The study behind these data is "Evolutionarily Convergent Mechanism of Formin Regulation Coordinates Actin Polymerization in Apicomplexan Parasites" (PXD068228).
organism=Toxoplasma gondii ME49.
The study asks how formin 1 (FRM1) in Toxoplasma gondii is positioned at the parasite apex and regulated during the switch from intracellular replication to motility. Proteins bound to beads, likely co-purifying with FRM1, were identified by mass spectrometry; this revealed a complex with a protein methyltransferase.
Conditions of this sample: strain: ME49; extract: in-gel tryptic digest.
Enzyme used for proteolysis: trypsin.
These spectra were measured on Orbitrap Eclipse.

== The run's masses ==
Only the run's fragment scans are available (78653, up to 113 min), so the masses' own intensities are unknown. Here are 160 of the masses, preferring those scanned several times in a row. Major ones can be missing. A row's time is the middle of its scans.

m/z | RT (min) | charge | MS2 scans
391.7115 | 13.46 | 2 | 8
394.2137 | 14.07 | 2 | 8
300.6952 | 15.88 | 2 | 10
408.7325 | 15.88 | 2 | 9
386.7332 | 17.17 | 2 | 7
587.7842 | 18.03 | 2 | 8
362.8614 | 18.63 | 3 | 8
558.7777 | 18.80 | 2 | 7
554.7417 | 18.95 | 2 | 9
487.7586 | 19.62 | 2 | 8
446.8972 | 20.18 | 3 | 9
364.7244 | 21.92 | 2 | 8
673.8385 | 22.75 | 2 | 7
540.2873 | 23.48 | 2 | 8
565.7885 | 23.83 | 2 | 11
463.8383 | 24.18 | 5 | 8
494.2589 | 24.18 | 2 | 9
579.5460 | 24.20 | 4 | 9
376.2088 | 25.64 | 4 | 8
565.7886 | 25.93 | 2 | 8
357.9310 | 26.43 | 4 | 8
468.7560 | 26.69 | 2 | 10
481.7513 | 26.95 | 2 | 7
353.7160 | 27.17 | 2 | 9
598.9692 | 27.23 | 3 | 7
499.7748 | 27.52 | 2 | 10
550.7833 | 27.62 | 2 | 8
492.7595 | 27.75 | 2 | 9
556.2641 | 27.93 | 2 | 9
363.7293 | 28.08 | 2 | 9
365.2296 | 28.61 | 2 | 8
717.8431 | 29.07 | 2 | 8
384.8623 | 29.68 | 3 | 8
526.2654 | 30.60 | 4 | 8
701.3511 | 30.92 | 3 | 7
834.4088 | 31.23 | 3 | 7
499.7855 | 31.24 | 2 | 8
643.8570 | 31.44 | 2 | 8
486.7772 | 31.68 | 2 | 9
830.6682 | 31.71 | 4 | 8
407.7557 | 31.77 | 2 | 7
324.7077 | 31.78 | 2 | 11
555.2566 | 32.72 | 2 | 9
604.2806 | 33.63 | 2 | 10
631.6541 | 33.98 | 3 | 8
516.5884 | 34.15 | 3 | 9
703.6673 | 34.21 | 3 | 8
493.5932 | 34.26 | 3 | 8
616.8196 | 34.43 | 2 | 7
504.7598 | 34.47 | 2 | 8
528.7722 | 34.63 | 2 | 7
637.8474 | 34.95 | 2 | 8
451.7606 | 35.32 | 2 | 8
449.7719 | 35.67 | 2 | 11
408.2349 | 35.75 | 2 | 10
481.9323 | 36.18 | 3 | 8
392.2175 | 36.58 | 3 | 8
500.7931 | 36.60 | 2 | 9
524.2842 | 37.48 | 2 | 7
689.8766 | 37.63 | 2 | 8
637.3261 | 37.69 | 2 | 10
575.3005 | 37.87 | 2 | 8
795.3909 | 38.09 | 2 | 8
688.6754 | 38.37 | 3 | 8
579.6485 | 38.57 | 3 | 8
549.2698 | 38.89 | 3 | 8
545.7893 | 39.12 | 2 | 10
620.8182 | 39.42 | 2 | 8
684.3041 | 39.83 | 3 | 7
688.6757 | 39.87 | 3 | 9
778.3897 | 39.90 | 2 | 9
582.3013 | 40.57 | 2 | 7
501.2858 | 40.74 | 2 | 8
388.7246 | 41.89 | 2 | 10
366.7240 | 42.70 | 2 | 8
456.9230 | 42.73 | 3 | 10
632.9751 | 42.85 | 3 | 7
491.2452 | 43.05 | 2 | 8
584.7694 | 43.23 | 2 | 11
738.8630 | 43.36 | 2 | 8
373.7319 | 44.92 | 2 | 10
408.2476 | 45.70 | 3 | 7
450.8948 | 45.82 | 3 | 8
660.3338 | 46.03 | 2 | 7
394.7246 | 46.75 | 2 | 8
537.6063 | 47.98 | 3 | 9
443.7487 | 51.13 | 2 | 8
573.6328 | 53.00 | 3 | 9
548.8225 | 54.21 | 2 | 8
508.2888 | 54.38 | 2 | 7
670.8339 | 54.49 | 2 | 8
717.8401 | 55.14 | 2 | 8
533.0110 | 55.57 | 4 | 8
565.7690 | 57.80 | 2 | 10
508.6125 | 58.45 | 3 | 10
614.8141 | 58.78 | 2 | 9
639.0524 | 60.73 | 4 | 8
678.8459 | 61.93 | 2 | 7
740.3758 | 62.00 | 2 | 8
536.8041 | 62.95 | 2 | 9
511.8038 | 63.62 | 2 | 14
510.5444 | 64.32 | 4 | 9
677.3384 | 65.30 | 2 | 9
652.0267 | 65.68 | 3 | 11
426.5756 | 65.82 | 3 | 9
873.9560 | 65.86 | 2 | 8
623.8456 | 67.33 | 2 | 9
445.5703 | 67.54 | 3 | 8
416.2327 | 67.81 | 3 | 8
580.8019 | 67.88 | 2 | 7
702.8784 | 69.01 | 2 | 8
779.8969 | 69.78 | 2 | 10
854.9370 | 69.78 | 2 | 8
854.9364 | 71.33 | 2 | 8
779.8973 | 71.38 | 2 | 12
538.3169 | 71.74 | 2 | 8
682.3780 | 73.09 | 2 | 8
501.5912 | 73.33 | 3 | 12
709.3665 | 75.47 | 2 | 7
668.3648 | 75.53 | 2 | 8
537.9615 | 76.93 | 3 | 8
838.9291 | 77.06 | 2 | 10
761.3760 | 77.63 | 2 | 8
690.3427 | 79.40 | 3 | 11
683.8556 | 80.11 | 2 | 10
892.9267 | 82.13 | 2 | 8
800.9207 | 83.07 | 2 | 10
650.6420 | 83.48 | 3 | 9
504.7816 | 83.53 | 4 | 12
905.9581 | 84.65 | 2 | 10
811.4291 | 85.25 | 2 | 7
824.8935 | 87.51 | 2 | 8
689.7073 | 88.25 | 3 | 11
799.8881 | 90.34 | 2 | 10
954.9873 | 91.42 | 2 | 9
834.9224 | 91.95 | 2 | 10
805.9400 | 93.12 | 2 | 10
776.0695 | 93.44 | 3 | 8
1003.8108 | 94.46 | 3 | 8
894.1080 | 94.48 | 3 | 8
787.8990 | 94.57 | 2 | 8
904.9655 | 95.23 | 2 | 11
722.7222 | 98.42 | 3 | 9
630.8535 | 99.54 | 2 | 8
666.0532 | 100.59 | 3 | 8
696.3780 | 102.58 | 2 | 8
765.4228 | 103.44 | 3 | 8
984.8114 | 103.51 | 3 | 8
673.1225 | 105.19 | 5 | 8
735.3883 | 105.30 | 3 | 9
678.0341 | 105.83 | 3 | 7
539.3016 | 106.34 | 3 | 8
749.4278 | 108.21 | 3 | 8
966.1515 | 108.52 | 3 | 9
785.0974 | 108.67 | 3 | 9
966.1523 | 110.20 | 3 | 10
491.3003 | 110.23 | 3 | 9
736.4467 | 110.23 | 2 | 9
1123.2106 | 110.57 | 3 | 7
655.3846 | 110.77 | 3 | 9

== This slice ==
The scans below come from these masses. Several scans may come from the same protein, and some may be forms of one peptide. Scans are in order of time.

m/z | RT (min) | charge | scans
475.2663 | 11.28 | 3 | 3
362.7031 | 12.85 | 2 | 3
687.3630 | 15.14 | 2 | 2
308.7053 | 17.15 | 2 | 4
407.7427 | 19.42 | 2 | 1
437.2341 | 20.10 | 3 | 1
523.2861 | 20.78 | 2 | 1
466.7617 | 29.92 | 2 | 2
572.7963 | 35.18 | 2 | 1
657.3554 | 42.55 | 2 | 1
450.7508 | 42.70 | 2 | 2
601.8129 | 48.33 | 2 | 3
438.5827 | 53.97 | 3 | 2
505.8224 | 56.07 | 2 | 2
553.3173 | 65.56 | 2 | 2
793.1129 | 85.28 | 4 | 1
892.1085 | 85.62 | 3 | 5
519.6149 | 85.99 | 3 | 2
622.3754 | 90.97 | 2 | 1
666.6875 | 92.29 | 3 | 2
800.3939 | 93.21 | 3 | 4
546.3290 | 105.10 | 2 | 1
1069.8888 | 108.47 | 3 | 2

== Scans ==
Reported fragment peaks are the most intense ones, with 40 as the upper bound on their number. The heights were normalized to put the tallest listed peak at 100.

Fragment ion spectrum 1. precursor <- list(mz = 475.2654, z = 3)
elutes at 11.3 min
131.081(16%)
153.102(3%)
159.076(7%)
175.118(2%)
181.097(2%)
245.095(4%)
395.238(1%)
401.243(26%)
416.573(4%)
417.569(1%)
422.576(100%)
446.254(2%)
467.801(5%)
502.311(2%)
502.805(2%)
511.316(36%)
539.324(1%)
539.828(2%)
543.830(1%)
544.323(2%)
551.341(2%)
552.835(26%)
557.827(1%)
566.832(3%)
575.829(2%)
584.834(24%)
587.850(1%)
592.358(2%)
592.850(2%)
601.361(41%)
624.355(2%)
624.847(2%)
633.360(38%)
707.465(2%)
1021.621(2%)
What each peak is: no ion series assigned
Peptide: unidentified

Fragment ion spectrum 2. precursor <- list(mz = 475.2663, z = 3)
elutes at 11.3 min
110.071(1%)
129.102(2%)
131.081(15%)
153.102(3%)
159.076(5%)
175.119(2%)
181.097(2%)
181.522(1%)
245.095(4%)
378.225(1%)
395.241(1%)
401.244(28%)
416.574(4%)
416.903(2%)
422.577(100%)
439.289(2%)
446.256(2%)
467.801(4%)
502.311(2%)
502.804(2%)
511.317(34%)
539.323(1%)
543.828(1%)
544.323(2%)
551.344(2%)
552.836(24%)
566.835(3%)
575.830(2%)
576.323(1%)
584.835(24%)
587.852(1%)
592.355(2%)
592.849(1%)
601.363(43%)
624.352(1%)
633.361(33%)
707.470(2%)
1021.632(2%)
What each peak is: no ion series assigned
Peptide: none found

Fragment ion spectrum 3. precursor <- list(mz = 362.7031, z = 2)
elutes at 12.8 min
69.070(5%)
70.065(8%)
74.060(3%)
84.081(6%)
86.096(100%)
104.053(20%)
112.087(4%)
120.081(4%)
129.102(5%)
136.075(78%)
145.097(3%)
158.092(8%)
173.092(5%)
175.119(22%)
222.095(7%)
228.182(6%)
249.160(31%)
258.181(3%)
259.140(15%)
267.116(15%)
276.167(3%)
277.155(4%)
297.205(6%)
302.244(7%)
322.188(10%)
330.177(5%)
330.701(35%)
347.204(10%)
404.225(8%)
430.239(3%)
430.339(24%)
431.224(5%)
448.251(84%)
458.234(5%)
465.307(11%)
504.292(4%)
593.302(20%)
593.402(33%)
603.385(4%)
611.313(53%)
What each peak is: no ion series assigned
Peptide: no confident match

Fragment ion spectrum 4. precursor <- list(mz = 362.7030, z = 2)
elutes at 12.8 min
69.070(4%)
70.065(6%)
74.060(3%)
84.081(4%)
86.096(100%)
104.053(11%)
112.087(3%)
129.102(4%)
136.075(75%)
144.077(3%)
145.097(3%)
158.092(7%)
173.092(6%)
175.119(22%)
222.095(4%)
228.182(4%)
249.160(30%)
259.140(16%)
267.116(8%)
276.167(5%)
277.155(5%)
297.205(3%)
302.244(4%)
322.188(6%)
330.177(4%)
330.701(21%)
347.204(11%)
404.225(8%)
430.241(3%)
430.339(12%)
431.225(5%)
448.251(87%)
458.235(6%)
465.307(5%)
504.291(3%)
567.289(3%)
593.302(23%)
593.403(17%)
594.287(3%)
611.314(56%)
What each peak is: no ion series assigned
Peptide: no peptide assigned

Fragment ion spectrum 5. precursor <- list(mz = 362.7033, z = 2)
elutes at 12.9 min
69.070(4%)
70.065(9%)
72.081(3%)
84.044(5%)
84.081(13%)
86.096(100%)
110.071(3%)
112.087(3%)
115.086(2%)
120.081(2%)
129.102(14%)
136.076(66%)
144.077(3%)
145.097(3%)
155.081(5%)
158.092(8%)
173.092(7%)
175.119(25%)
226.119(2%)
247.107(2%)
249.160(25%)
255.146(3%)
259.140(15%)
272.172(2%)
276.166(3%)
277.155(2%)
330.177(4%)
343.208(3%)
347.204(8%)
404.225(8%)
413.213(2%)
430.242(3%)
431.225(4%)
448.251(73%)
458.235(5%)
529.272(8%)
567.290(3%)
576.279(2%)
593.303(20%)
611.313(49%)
What each peak is: no ion series assigned
Peptide: unassigned

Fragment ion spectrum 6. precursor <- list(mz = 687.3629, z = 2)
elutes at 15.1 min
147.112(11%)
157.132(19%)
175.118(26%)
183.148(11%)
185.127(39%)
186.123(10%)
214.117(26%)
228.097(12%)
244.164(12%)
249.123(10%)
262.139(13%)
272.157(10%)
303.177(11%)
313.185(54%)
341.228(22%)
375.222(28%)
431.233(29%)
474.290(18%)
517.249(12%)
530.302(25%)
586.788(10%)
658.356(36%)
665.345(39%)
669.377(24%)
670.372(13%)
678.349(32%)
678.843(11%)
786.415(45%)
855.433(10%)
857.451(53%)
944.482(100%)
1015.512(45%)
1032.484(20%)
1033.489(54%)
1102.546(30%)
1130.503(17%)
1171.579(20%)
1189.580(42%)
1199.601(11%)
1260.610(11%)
What each peak is:
944.482: y8+
857.451: y7+
786.415: y6+
1015.512: y9+
1189.580: y11+
185.127: b2+
658.356: y5+
678.349: precursor-H2O++
1102.546: y10+
431.233: y3+
175.118: y1+
530.302: y4+
1171.579: y11-H2O+
157.132: a2+
244.164: a3+
517.249: b6+
1199.601: b12+
1260.610: y12+
303.177: y2+
678.843: precursor-NH3++
586.788: y11-NH3++
272.157: b3+
Peptide: LASSASAQQVQQR
Probability correct: 0.99
Not ruled out: none
Source protein: ATP-dependent RNA helicase (TGME49_205540, S8GDR3)

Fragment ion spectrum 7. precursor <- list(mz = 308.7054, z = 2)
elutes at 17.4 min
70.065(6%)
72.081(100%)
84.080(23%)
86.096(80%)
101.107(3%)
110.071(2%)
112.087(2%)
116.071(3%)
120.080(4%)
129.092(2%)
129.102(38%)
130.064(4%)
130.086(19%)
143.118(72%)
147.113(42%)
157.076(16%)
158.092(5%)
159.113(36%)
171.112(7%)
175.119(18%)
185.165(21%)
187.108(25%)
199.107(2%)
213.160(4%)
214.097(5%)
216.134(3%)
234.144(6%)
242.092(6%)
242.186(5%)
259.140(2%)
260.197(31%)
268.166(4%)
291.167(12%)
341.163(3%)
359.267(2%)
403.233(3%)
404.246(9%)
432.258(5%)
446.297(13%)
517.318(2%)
What each peak is: no ion series assigned
Peptide: unknown

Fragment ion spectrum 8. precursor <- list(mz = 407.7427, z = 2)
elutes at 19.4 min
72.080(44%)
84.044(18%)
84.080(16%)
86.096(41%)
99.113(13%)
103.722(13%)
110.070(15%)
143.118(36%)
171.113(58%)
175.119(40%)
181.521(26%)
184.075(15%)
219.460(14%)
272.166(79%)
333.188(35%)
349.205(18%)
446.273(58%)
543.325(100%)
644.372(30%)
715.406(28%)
What each peak is:
543.325: y5+
171.113: b2+
446.273: y4+
72.080: imm. V
86.096: imm. L/I
175.119: y1+
143.118: a2+
333.188: y3+
644.372: y6+
715.406: y7+
349.205: y7-H2O++
Peptide: VATPLASR
Probability correct: 0.99
Not ruled out: none
Source protein: ATP-dependent RNA helicase (TGME49_205540, S8GDR3)

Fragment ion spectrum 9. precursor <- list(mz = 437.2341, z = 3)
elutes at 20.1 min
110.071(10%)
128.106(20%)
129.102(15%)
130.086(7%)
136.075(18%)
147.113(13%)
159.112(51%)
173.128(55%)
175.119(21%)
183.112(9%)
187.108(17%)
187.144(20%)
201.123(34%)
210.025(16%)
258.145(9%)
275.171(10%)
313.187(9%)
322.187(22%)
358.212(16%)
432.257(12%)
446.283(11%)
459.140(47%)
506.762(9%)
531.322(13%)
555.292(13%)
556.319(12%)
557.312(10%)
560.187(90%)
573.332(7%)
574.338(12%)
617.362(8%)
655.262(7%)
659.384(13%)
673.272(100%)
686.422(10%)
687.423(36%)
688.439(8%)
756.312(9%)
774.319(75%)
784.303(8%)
What each peak is:
173.128: a2+
201.123: b2+
175.119: y1+
659.384: y6+
555.292: y10++
531.322: y5+
432.257: y4+
110.071: imm. H
506.762: y9++
258.145: int. VAS
183.112: b2-H2O+
Peptide: ISPTDHQVASVR
Probability correct: 0.99
Not ruled out: none
Source protein: Phosphatidate cytidylyltransferase (TGME49_281980, S8F6P0)

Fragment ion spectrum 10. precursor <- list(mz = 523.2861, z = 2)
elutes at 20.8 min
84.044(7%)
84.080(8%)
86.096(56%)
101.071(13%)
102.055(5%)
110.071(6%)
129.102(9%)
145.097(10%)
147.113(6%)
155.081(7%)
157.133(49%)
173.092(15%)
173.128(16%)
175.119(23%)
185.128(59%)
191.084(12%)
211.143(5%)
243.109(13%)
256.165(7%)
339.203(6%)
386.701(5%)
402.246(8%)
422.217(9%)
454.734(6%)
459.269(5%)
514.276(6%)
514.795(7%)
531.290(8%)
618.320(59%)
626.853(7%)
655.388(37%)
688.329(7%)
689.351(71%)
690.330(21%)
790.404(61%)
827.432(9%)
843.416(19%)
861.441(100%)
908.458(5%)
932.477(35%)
What each peak is:
861.441: y8+
689.351: y6+
790.404: y7+
185.128: b2+
618.320: y5+
86.096: imm. L/I
157.133: a2+
932.477: y9+
175.119: y1+
173.092: int. AT
145.097: int. AT-CO
422.217: y8-H2O++
402.246: y3+
531.290: y4+
256.165: b3+
155.081: int. AT-H2O
84.044: imm. E-H2O
514.276: precursor-H2O++
339.203: b4-H2O+
102.055: imm. E
386.701: y7-H2O++
Peptide: LAATASENIR
Probability correct: 0.99
Not ruled out: none
Source protein: PHD-finger domain-containing protein (TGME49_224260, S8EU48)

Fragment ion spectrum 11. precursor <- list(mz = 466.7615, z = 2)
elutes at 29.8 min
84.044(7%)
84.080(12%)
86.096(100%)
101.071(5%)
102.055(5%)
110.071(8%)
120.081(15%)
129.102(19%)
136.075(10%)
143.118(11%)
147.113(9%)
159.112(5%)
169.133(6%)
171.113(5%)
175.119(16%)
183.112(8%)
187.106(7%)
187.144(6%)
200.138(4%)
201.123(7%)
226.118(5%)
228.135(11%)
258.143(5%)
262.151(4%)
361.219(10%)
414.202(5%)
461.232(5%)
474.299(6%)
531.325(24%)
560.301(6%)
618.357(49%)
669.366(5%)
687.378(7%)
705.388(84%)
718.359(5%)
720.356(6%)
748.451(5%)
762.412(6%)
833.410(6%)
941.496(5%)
What each peak is:
86.096: imm. L/I
705.388: y7+
618.357: y6+
531.325: y5+
175.119: y1+
143.118: int. GL-CO
228.135: b3+
361.219: y3+
183.112: int. LS-H2O
201.123: int. LS
687.378: y7-H2O+
187.106: int. VS
474.299: y4+
258.143: int. GLS
171.113: int. GL
159.112: int. VS-CO
200.138: a3+
262.151: y2+
Peptide: GGLSSGLVSR
Probability correct: 0.99
Not ruled out: none
Source protein: Phosphatidate cytidylyltransferase (TGME49_281980, S8F6P0)

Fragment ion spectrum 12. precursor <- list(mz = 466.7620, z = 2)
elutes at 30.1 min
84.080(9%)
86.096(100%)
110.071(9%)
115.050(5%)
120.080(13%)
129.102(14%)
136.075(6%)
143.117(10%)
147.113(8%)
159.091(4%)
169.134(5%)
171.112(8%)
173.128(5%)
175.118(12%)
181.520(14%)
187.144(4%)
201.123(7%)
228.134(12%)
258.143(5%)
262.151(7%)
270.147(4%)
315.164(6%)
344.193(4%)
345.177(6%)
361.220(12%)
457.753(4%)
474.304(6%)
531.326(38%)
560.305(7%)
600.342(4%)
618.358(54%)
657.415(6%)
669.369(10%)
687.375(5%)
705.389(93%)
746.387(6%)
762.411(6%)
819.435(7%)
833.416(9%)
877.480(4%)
The same precursor as scan 11 and at about the same time. Recurring here: that scan's b3+, y1+, y2+, y3+, y4+, y5+, y6+ and y7+.
What each peak is:
86.096: imm. L/I
705.389: y7+
618.358: y6+
531.326: y5+
228.134: b3+
175.118: y1+
361.220: y3+
143.117: int. GL-CO
171.112: int. GL
201.123: int. LS
262.151: y2+
474.304: y4+
315.164: b4+
345.177: int. GLSS
687.375: y7-H2O+
258.143: int. GLS
115.050: b2+
173.128: int. LS-CO
457.753: precursor-H2O++
344.193: y3-NH3+
600.342: y6-H2O+
Peptide: GGLSSGLVSR
Probability correct: 0.99
Not ruled out: none
Source protein: Phosphatidate cytidylyltransferase (TGME49_281980, S8F6P0)

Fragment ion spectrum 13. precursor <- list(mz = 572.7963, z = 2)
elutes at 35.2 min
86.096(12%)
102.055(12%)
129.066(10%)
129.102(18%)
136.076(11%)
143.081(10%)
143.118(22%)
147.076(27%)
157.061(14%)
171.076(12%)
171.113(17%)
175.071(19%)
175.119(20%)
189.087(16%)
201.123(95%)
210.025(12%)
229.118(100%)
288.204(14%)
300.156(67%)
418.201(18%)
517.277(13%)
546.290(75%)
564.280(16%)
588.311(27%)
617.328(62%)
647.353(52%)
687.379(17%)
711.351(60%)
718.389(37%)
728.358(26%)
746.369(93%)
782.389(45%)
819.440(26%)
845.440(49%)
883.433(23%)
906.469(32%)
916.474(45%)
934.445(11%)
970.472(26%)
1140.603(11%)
What each peak is:
229.118: b2+
201.123: a2+
746.369: y8+
546.290: y6+
300.156: b3+
617.328: y7+
845.440: y9+
916.474: y10+
728.358: y8-H2O+
143.118: int. AV-CO
129.102: y1-H2O+
171.113: int. AV
564.280: precursor-NH3++
86.096: imm. L/I
102.055: imm. E
Peptide: DLAVEAPTGSGK
Probability correct: 0.90
Not ruled out: none
Source protein: ATP-dependent RNA helicase (TGME49_205540, S8GDR3)
Further peaks fit a co-eluting peptide: DTC(+57.02)AKPQVEVAVEGGR (3+, m/z 572.62): y1+ 175.119, y5+ 517.277, y6+ 588.311, y7+ 687.379, y11+ 1140.603

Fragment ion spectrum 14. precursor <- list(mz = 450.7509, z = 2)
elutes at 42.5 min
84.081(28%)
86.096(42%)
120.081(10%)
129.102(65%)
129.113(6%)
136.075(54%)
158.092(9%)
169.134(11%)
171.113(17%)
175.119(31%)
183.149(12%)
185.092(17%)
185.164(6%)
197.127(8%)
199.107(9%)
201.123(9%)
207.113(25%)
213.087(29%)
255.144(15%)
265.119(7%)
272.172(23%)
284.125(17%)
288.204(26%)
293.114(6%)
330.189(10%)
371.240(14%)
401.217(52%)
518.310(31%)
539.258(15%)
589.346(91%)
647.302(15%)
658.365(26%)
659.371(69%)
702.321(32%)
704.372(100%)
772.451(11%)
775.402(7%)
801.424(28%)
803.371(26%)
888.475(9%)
What each peak is:
704.372: y6+
589.346: y5+
401.217: y7++
518.310: y4+
175.119: y1+
213.087: int. PD
801.424: y7+
272.172: y2+
284.125: int. PDA
185.092: int. PD-CO
255.144: y2-NH3+
371.240: y3+
169.134: a2+
120.081: imm. F
158.092: y1-NH3+
197.127: b2+
129.113: imm. R
Peptide: VPDAFVPR
Probability correct: 0.99
Not ruled out: none
Source protein: Phosphatidate cytidylyltransferase (TGME49_281980, S8F6P0)

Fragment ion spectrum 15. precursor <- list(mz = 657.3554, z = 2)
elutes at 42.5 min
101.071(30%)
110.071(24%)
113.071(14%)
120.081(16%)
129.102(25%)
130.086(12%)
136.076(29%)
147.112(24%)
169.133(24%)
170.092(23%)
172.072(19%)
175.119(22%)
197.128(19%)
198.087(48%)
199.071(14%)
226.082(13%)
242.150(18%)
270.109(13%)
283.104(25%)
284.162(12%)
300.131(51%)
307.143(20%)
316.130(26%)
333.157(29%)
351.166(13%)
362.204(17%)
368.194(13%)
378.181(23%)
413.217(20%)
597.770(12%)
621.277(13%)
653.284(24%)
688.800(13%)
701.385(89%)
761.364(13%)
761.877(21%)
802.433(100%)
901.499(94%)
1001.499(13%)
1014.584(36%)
What each peak is:
802.433: y7+
901.499: y8+
701.385: y6+
300.131: b3+
1014.584: y9+
101.071: imm. Q
283.104: b3-NH3+
129.102: y1-H2O+
147.112: y1+
413.217: b4+
172.072: b2+
242.150: int. QL
362.204: y3+
130.086: y1-NH3+
Peptide: GNQLVTPLESQK
Probability correct: 0.99
Not ruled out: none
Source protein: PHD-finger domain-containing protein (TGME49_224260, S8EU48)

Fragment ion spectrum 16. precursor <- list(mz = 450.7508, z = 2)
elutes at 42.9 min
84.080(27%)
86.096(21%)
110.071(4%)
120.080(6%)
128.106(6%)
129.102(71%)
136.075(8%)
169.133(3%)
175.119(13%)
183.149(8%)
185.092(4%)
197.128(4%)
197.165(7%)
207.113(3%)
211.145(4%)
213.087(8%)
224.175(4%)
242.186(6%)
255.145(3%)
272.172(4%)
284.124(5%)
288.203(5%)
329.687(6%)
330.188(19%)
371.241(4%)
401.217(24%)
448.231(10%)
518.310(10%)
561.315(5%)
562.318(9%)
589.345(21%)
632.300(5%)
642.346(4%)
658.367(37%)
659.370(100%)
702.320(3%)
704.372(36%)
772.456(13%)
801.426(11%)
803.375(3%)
The same precursor as scan 14 and at about the same time. Recurring here: that scan's y1+, y2+, y3+, y4+, y5+, y6+, y7+ and y7++.
What each peak is:
704.372: y6+
401.217: y7++
589.345: y5+
175.119: y1+
801.426: y7+
518.310: y4+
120.080: imm. F
284.124: int. PDA
272.172: y2+
371.241: y3+
197.128: b2+
169.133: a2+
255.145: y2-NH3+
Peptide: VPDAFVPR
Probability correct: 0.99
Not ruled out: none
Source protein: Phosphatidate cytidylyltransferase (TGME49_281980, S8F6P0)

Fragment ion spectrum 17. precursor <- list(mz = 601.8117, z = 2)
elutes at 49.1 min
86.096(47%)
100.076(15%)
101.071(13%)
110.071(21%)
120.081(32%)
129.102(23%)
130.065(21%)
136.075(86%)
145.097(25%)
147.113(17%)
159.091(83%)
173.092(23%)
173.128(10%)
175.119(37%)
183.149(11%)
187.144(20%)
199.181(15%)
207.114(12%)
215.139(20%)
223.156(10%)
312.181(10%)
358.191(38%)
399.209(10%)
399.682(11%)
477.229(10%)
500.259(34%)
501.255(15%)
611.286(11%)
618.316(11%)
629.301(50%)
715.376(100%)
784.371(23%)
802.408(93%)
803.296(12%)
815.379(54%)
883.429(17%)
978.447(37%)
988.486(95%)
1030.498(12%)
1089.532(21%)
What each peak is:
715.376: y6+
988.486: y8+
802.408: y7+
159.091: imm. W
86.096: imm. L/I
358.191: y6++
175.119: y1+
1089.532: y9+
215.139: b2+
187.144: a2+
101.071: imm. Q
618.316: y5+
Peptide: LTWSPQESVR
Probability correct: 0.99
Not ruled out: none
Source protein: PHD-finger domain-containing protein (TGME49_224260, S8EU48)
Further peaks fit a co-eluting peptide: ATSM(+15.99)DHGMQYSSIYWETSHR (4+, m/z 601.51): b2+ 173.092, y3+ 399.209, y4+ 500.259, y5+ 629.301, y6+ 815.379, y7+ 978.447

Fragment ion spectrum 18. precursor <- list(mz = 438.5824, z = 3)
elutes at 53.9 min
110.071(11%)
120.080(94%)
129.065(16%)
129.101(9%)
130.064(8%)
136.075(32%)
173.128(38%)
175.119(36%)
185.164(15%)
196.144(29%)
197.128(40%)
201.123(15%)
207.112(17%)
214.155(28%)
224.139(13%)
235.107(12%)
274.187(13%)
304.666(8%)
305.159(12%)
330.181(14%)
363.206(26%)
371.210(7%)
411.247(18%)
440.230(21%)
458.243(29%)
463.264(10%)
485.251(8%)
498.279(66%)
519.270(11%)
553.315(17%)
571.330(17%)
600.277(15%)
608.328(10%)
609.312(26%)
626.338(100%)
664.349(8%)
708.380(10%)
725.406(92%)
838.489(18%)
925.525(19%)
What each peak is:
626.338: y5+
120.080: imm. F
725.406: y6+
498.279: y4+
173.128: int. SI-CO
175.119: y1+
458.243: b4-H2O+
214.155: a2+
609.312: y5-NH3+
363.206: y6++
925.525: y8+
411.247: y3+
838.489: y7+
571.330: b5-H2O+
207.112: int. FS-CO
201.123: int. SI
224.139: b2-H2O+
274.187: y2+
235.107: int. FS
305.159: y5-NH3++
110.071: imm. H
608.328: y5-H2O+
708.380: y6-NH3+
463.264: y8++
304.666: y5-H2O++
371.210: b3-H2O+
Peptide: QIFSIVQSHVR
Probability correct: 0.99
Not ruled out: none
Source protein: ATP-dependent RNA helicase (TGME49_205540, S8GDR3)

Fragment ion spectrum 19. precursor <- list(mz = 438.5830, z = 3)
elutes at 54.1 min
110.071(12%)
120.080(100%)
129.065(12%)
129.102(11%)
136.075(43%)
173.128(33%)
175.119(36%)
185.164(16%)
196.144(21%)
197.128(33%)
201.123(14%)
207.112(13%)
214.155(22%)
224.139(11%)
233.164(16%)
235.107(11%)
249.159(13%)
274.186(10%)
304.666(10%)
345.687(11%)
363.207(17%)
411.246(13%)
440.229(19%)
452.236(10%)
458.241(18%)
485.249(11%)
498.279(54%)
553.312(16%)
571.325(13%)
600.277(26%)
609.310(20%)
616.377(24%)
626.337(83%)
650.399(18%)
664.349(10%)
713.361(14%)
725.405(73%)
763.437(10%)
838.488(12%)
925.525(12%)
Same precursor as scan 18 and at about the same time. Recurring here: that scan's y2+, y3+, y4+, y5+, y6+, y6++, y7+ and y8+.
What each peak is:
120.080: imm. F
626.337: y5+
725.405: y6+
498.279: y4+
175.119: y1+
173.128: int. SI-CO
214.155: a2+
609.310: y5-NH3+
458.241: b4-H2O+
363.207: y6++
201.123: int. SI
207.112: int. FS-CO
411.246: y3+
571.325: b5-H2O+
925.525: y8+
110.071: imm. H
838.488: y7+
235.107: int. FS
224.139: b2-H2O+
274.186: y2+
304.666: y5-H2O++
Peptide: QIFSIVQSHVR
Probability correct: 0.99
Not ruled out: none
Source protein: ATP-dependent RNA helicase (TGME49_205540, S8GDR3)

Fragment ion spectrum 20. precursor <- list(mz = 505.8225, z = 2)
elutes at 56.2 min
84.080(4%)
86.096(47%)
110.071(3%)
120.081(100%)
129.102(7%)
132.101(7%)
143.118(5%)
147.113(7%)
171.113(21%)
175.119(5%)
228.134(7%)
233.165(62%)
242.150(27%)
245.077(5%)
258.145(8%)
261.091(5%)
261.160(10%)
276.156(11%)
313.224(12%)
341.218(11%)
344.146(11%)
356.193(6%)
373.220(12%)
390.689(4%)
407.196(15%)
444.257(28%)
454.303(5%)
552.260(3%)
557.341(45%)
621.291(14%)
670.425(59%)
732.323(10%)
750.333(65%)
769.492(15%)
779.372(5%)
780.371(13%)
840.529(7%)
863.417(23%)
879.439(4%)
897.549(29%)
What each peak is:
670.425: y6+
86.096: imm. L/I
557.341: y5+
897.549: y9+
444.257: y4+
242.150: b3+
171.113: b2+
769.492: y7+
373.220: y3+
313.224: a4+
341.218: b4+
228.134: int. GAV
840.529: y8+
356.193: y3-NH3+
175.119: y1+
454.303: b5+
143.118: a2+
Peptide: IGAVLLAPTR
Probability correct: 0.99
Not ruled out: none
Source protein: ATP-dependent RNA helicase (TGME49_205540, S8GDR3)
Further peaks fit a co-eluting peptide: FLEDVMEK (2+, m/z 505.75): y1+ 147.113, b2+ 261.160, y2+ 276.156, y3+ 407.196, y5+ 621.291, y6+ 750.333, y7+ 863.417

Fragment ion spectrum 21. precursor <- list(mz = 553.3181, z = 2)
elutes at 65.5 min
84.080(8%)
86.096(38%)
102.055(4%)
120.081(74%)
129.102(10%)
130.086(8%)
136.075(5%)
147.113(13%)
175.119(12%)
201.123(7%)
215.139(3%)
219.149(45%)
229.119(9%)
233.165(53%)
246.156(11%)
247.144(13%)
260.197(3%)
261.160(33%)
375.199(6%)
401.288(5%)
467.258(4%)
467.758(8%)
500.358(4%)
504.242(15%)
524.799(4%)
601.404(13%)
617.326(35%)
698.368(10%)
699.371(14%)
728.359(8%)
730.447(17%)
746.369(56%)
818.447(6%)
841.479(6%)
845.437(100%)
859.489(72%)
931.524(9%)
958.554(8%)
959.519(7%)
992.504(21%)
What each peak is:
120.081: imm. F
859.489: y7+
219.149: a2+
86.096: imm. L/I
730.447: y6+
247.144: b2+
601.404: y5+
175.119: y1+
229.119: int. VE
958.554: y8+
201.123: int. TV
841.479: y7-H2O+
401.288: y3+
500.358: y4+
102.055: imm. E
Peptide: FVEETVLLR
Probability correct: 0.99
Not ruled out: none
Source protein: ATP-dependent RNA helicase (TGME49_205540, S8GDR3)
Further peaks fit a co-eluting peptide: LFVELEEAR (2+, m/z 553.30): y2+ 246.156, b2+ 261.160, y3+ 375.199, y4+ 504.242, y5+ 617.326, y6+ 746.369, y7+ 845.437, y8+ 992.504

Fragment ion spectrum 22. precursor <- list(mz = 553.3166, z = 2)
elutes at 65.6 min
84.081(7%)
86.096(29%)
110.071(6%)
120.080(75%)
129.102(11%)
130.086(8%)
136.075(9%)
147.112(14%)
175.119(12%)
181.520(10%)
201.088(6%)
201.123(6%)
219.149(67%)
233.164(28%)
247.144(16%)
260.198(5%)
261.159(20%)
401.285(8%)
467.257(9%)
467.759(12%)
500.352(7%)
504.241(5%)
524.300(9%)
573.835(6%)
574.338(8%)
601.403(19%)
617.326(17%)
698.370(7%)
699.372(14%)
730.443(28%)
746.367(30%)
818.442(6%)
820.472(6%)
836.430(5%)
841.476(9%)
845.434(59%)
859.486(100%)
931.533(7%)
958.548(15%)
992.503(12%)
The same precursor as scan 21 and at about the same time. The peaks in common include that scan's b2+, y1+, y3+, y4+, y5+, y6+, y7+ and y8+.
What each peak is:
859.486: y7+
120.080: imm. F
219.149: a2+
86.096: imm. L/I
730.443: y6+
601.403: y5+
247.144: b2+
958.548: y8+
175.119: y1+
841.476: y7-H2O+
401.285: y3+
500.352: y4+
818.442: b7+
201.123: int. TV
Peptide: FVEETVLLR
Probability correct: 0.99
Not ruled out: none
Source protein: ATP-dependent RNA helicase (TGME49_205540, S8GDR3)
Further peaks fit a co-eluting peptide: LFVELEEAR (2+, m/z 553.30): b2+ 261.159, y4+ 504.241, y5+ 617.326, y6+ 746.367, y7+ 845.434, y8+ 992.503

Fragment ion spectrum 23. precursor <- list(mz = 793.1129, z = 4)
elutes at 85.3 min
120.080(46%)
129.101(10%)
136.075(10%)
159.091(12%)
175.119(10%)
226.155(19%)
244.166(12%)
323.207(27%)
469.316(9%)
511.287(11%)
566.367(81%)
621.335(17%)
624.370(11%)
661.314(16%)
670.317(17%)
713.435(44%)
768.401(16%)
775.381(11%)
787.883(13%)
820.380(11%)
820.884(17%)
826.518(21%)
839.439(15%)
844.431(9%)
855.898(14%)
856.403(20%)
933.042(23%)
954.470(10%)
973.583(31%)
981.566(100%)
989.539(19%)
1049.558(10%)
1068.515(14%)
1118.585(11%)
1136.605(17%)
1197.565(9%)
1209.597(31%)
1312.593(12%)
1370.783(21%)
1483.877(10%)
What each peak is:
120.080: imm. F
856.403: b16++ M+1
621.335: y5+
670.317: b13++
820.884: b15++ M+1
661.314: b13-H2O++
768.401: y6+
839.439: y7+
855.898: b16++
1068.515: y9+
1312.593: y11+
159.091: imm. W
820.380: b15++
954.470: y8+
175.119: y1+
1197.565: y10+
Peptide: TGTHRPEETGSVSWNAFDENDAFFEAVR
Probability correct: 0.90
Not ruled out: none
Source protein: PHD-finger domain-containing protein (TGME49_224260, S8EU48)

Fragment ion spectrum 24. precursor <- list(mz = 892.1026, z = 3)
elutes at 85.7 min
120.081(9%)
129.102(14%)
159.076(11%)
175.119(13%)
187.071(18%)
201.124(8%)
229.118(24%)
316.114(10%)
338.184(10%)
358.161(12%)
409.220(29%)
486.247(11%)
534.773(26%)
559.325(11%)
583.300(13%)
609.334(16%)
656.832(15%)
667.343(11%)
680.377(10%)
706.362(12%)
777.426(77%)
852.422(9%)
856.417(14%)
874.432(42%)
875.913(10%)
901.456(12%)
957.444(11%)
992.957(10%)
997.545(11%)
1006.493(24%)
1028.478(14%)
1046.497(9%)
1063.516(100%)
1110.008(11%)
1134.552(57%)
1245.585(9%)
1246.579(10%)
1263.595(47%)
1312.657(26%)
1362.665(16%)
What each peak is:
1063.516: y10+
777.426: y7+
1134.552: y11+
1263.595: y12+
874.432: b8+
409.220: y3+
534.773: b10++
1312.657: b12+
229.118: int. VE
1006.493: y9+
187.071: b2+
609.334: y5+
1362.665: y13+
656.832: b12++
856.417: b8-H2O+
583.300: b11++
175.119: y1+
706.362: b13++
486.247: b9++
159.076: a2+
559.325: int. PVKFS
667.343: int. PPPFVE
338.184: y2+
1246.579: y12-NH3+
316.114: b3+
680.377: y6+
852.422: y16++
1245.585: y12-H2O+
120.081: imm. F
1046.497: y10-NH3+
201.124: int. SI
Peptide: GEEPVKFSPPPFVEAGDNPASIAYR
Probability correct: 0.90
Not ruled out: none
Source protein: Eukaryotic translation initiation factor 3 subunit 7, putative (TGME49_317720, A0A125YUR1)

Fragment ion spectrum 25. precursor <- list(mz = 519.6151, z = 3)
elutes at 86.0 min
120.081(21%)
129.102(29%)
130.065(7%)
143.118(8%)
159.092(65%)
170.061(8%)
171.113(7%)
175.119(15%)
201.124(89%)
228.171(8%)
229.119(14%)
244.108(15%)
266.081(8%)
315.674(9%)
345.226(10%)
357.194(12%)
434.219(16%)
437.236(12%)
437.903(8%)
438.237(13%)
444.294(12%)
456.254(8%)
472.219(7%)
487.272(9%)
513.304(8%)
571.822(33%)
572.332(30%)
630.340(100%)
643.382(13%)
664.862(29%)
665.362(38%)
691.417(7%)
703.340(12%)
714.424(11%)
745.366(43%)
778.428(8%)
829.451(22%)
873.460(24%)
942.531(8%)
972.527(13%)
What each peak is:
630.340: y5+
201.124: a2+
159.092: imm. W
745.366: y6+
665.362: y11++ M+1
571.822: y10++
664.862: y11++
873.460: y7+
434.219: y3+
175.119: y1+
244.108: int. WG
229.119: b2+
972.527: y8+
437.236: y7++
357.194: int. LWG
315.674: y5++
228.171: int. VK
143.118: int. GI-CO
171.113: int. GI
472.219: b4+
Peptide: DLWGIVKDPVC(+57.02)VR
Probability correct: 0.99
Not ruled out: none
Source protein: ATP-dependent RNA helicase (TGME49_205540, S8GDR3)

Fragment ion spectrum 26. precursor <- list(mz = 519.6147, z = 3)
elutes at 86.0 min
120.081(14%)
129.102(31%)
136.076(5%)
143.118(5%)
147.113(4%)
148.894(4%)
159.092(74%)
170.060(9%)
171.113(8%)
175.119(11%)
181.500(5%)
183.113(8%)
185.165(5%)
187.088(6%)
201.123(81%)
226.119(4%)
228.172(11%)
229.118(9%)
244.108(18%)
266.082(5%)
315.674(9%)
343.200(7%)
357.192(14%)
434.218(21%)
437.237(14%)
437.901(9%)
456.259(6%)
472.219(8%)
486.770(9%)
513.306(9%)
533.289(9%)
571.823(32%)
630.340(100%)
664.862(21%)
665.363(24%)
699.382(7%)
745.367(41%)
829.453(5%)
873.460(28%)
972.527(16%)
Same precursor as scan 25 and at about the same time. Recurring here: that scan's y5+, y5++, y6+, y7+, y7++, y8+, y10++ and y11++.
What each peak is:
630.340: y5+
201.123: a2+
159.092: imm. W
745.367: y6+
571.823: y10++
873.460: y7+
665.363: y11++ M+1
664.862: y11++
434.218: y3+
244.108: int. WG
972.527: y8+
437.237: y7++
357.192: int. LWG
228.172: int. VK
175.119: y1+
229.118: b2+
486.770: y8++
315.674: y5++
533.289: y4+
171.113: int. GI
472.219: b4+
343.200: int. VKD
456.259: int. WGIV
143.118: int. GI-CO
Peptide: DLWGIVKDPVC(+57.02)VR
Probability correct: 0.99
Not ruled out: none
Source protein: ATP-dependent RNA helicase (TGME49_205540, S8GDR3)

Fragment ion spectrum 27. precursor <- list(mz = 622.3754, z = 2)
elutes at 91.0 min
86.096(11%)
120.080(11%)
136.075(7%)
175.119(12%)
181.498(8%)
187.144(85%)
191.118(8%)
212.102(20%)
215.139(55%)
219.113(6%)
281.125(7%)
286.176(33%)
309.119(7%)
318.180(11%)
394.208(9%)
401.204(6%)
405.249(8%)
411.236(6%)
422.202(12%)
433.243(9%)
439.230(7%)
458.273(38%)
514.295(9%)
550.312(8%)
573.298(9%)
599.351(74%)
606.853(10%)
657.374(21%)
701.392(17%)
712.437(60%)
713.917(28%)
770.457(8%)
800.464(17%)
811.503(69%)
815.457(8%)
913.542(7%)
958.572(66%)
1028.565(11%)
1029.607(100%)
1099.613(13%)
What each peak is:
1029.607: y9+
187.144: a2+
599.351: y5+
811.503: y7+
958.572: y8+
712.437: y6+
215.139: b2+
286.176: b3+
175.119: y1+
318.180: int. AFV
86.096: imm. L/I
120.080: imm. F
433.243: b4+
191.118: int. AF-CO
405.249: a4+
219.113: int. AF
Peptide: TLAFVLPVVER
Probability correct: 0.99
Not ruled out: none
Source protein: ATP-dependent RNA helicase (TGME49_205540, S8GDR3)

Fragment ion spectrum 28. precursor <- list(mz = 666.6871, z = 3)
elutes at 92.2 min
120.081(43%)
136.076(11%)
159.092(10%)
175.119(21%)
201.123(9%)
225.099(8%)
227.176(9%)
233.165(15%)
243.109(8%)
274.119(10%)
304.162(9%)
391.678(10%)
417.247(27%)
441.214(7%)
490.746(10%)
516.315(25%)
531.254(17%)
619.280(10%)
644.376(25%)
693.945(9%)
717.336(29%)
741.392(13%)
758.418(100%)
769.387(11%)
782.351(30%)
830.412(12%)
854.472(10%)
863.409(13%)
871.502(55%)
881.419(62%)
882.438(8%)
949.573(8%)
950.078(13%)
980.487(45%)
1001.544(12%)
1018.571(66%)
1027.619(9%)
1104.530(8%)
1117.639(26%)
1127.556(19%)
What each peak is:
758.418: y6+
1018.571: y8+
881.419: b8+
871.502: y7+
980.487: b9+
120.081: imm. F
782.351: b7+
417.247: y3+
1117.639: y9+
516.315: y4+
644.376: y5+
175.119: y1+
1127.556: b10+
863.409: b8-H2O+
741.392: y6-NH3+
1001.544: y8-NH3+
136.076: imm. Y
619.280: b6+
490.746: b9++
854.472: y7-NH3+
391.678: b7++
304.162: y2+
225.099: int. HS
243.109: int. NQ
441.214: b8++
Peptide: APHSPEYVVFLNQVLER
Probability correct: 0.99
Not ruled out: none
Source protein: ATP-dependent RNA helicase (TGME49_205540, S8GDR3)

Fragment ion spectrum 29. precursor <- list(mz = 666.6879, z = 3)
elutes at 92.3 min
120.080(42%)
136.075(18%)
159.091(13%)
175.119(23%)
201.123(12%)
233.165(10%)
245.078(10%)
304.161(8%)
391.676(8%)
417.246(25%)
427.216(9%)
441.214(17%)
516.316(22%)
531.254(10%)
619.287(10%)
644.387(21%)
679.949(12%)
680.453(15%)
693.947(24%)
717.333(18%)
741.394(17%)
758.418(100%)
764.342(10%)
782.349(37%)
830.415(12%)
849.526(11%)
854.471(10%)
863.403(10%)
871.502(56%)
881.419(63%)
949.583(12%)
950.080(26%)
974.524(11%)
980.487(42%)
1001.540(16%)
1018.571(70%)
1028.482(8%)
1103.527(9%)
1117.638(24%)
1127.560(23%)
The same precursor as scan 28 and at about the same time. Recurring here: that scan's y1+, y2+, y3+, y4+, y6+, y7+, y8+ and y9+.
What each peak is:
758.418: y6+
1018.571: y8+
881.419: b8+
871.502: y7+
120.080: imm. F
980.487: b9+
782.349: b7+
417.246: y3+
1117.638: y9+
1127.560: b10+
175.119: y1+
516.316: y4+
136.075: imm. Y
441.214: b8++
741.394: y6-NH3+
1001.540: y8-NH3+
764.342: b7-H2O+
619.287: b6+
854.471: y7-NH3+
863.403: b8-H2O+
391.676: b7++
304.161: y2+
Peptide: APHSPEYVVFLNQVLER
Probability correct: 0.99
Not ruled out: none
Source protein: ATP-dependent RNA helicase (TGME49_205540, S8GDR3)

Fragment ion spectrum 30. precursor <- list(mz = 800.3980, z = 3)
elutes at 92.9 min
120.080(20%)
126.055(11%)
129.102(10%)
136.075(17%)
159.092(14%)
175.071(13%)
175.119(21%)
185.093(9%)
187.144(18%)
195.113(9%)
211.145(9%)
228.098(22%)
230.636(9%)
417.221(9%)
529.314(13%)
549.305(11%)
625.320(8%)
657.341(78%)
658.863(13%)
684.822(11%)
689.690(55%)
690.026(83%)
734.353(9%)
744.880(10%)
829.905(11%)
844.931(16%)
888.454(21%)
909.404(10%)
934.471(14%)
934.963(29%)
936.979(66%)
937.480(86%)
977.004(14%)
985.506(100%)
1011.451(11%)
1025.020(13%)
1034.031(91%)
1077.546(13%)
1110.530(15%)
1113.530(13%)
What each peak is:
985.506: y17++
1034.031: y18++
937.480: y16++ M+1
936.979: y16++
228.098: b3-H2O+
888.454: y15++
175.119: y1+
844.931: y14++
977.004: y17-NH3++
159.092: imm. W
175.071: b2+
1077.546: y19++
658.863: y10++
1025.020: y18-H2O++
744.880: y12++
195.113: int. PP
185.093: int. SP
230.636: y3++
Peptide: SSASPPPSSLGDLSELIWDRER
Probability correct: 0.99
Not ruled out: none
Source protein: ATP-dependent RNA helicase (TGME49_205540, S8GDR3)

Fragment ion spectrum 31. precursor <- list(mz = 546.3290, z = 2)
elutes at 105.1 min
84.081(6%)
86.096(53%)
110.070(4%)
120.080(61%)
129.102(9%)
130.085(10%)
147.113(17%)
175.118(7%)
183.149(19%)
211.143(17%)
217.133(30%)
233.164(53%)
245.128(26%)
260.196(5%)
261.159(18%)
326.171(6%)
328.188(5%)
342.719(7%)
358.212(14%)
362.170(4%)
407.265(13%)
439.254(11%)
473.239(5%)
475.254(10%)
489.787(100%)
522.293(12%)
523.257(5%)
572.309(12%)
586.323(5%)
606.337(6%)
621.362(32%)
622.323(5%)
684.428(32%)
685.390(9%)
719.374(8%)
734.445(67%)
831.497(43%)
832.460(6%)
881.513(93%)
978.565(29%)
What each peak is:
489.787: y8++
881.513: y7+
734.445: y6+
120.080: imm. F
233.164: int. FL-CO
86.096: imm. L/I
621.362: y5+
217.133: int. PF-CO
978.565: y8+
245.128: int. PF
183.149: a2+
261.159: int. FL
147.113: y1+
211.143: b2+
358.212: b3+
407.265: y3+
522.293: y4+
572.309: int. PFLVD
130.085: y1-NH3+
475.254: int. FLVD
129.102: y1-H2O+
685.390: b6+
719.374: int. PFLVDF
832.460: b7+
84.081: imm. K-NH3
328.188: int. LVD
260.196: y2+
362.170: int. VDF
Peptide: LPFLVDFIK
Probability correct: 0.99
Not ruled out: none
Source protein: ATP-dependent RNA helicase (TGME49_205540, S8GDR3)

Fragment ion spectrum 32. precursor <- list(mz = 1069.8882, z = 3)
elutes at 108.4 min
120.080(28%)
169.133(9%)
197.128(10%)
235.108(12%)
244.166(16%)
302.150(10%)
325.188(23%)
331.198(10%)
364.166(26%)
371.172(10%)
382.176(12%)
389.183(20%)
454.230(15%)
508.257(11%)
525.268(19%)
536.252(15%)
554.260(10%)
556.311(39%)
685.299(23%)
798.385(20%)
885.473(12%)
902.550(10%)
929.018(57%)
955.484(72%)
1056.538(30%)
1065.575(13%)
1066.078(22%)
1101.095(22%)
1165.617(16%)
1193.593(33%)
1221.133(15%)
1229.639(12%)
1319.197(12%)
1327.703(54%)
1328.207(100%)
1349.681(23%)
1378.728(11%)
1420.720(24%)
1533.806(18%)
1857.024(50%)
What each peak is:
1328.207: y27++ M+1
955.484: y11+
929.018: y20++
1327.703: y27++
1857.024: y20+
556.311: y6+
1193.593: y13+
1056.538: y12+
120.080: imm. F
364.166: b3-H2O+
1420.720: y16+
1349.681: y15+
325.188: int. PVQ
685.299: int. PVQEAC(+57.02)
1066.078: y22++ M+1
1101.095: y23++
525.268: int. PVQEA
1533.806: y17+
1165.617: y24++
244.166: y2+
454.230: int. PVQE
1221.133: y25-NH3++
536.252: b5-H2O+
1065.575: y22++
1319.197: y27-NH3++
235.108: b2+
1229.639: y25++
382.176: b3+
554.260: b5+
331.198: y3+
371.172: int. C(+57.02)IP
197.128: int. PV
169.133: int. PV-CO
Peptide: FSFATPVQEAC(+57.02)IPLLLAGVHTPGSSAPGASPK
Probability correct: 0.99
Not ruled out: none
Source protein: ATP-dependent RNA helicase (TGME49_205540, S8GDR3)

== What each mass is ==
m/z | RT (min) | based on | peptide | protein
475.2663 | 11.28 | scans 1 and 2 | unlabelled | -
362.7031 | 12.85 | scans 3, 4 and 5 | unlabelled | -
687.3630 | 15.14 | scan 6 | LASSASAQQVQQR | ATP-dependent RNA helicase (S8GDR3)
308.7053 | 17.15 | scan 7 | unlabelled | -
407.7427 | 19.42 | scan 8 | VATPLASR | ATP-dependent RNA helicase (S8GDR3)
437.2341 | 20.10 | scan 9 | ISPTDHQVASVR | Phosphatidate cytidylyltransferase (S8F6P0)
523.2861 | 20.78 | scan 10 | LAATASENIR | PHD-finger domain-containing protein (S8EU48)
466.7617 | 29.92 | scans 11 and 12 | GGLSSGLVSR | Phosphatidate cytidylyltransferase (S8F6P0)
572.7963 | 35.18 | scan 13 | DLAVEAPTGSGK | ATP-dependent RNA helicase (S8GDR3)
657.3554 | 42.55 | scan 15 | GNQLVTPLESQK | PHD-finger domain-containing protein (S8EU48)
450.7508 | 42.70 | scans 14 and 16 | VPDAFVPR | Phosphatidate cytidylyltransferase (S8F6P0)
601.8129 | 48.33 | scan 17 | LTWSPQESVR | PHD-finger domain-containing protein (S8EU48)
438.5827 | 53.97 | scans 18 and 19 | QIFSIVQSHVR | ATP-dependent RNA helicase (S8GDR3)
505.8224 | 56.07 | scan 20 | IGAVLLAPTR | ATP-dependent RNA helicase (S8GDR3)
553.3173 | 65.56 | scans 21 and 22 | FVEETVLLR | ATP-dependent RNA helicase (S8GDR3)
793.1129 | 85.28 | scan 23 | TGTHRPEETGSVSWNAFDENDAFFEAVR | PHD-finger domain-containing protein (S8EU48)
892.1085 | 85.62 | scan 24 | GEEPVKFSPPPFVEAGDNPASIAYR | Eukaryotic translation initiation factor 3 subunit 7, putative (A0A125YUR1)
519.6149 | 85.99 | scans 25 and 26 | DLWGIVKDPVC(+57.02)VR | ATP-dependent RNA helicase (S8GDR3)
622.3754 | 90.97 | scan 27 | TLAFVLPVVER | ATP-dependent RNA helicase (S8GDR3)
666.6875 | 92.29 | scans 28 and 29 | APHSPEYVVFLNQVLER | ATP-dependent RNA helicase (S8GDR3)
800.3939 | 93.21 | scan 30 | SSASPPPSSLGDLSELIWDRER | ATP-dependent RNA helicase (S8GDR3)
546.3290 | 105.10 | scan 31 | LPFLVDFIK | ATP-dependent RNA helicase (S8GDR3)
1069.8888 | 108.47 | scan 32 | FSFATPVQEAC(+57.02)IPLLLAGVHTPGSSAPGASPK | ATP-dependent RNA helicase (S8GDR3)

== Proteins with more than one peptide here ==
- Scans 6, 8, 13, 18, 19, 20, 21, 22, 25, 26, 27, 28, 29, 30, 31 and 32: 12 peptides of ATP-dependent RNA helicase (TGME49_205540, S8GDR3). These scans cover residues 91-103, 127-158, 164-186, 199-220, 268-284, 306-315, 320-339, 528-548 and 581-589 of its 1069 residues.
- Scans 9, 11, 12, 14 and 16: 3 peptides of Phosphatidate cytidylyltransferase (TGME49_281980, S8F6P0). These scans cover residues 275-286, 358-367 and 666-673 of its 1068 residues.
- Scans 10, 15, 17 and 23: 4 peptides of PHD-finger domain-containing protein (TGME49_224260, S8EU48). These scans cover residues 4851-4860, 5047-5074, 5302-5313 and 5321-5330 of its 5657 residues.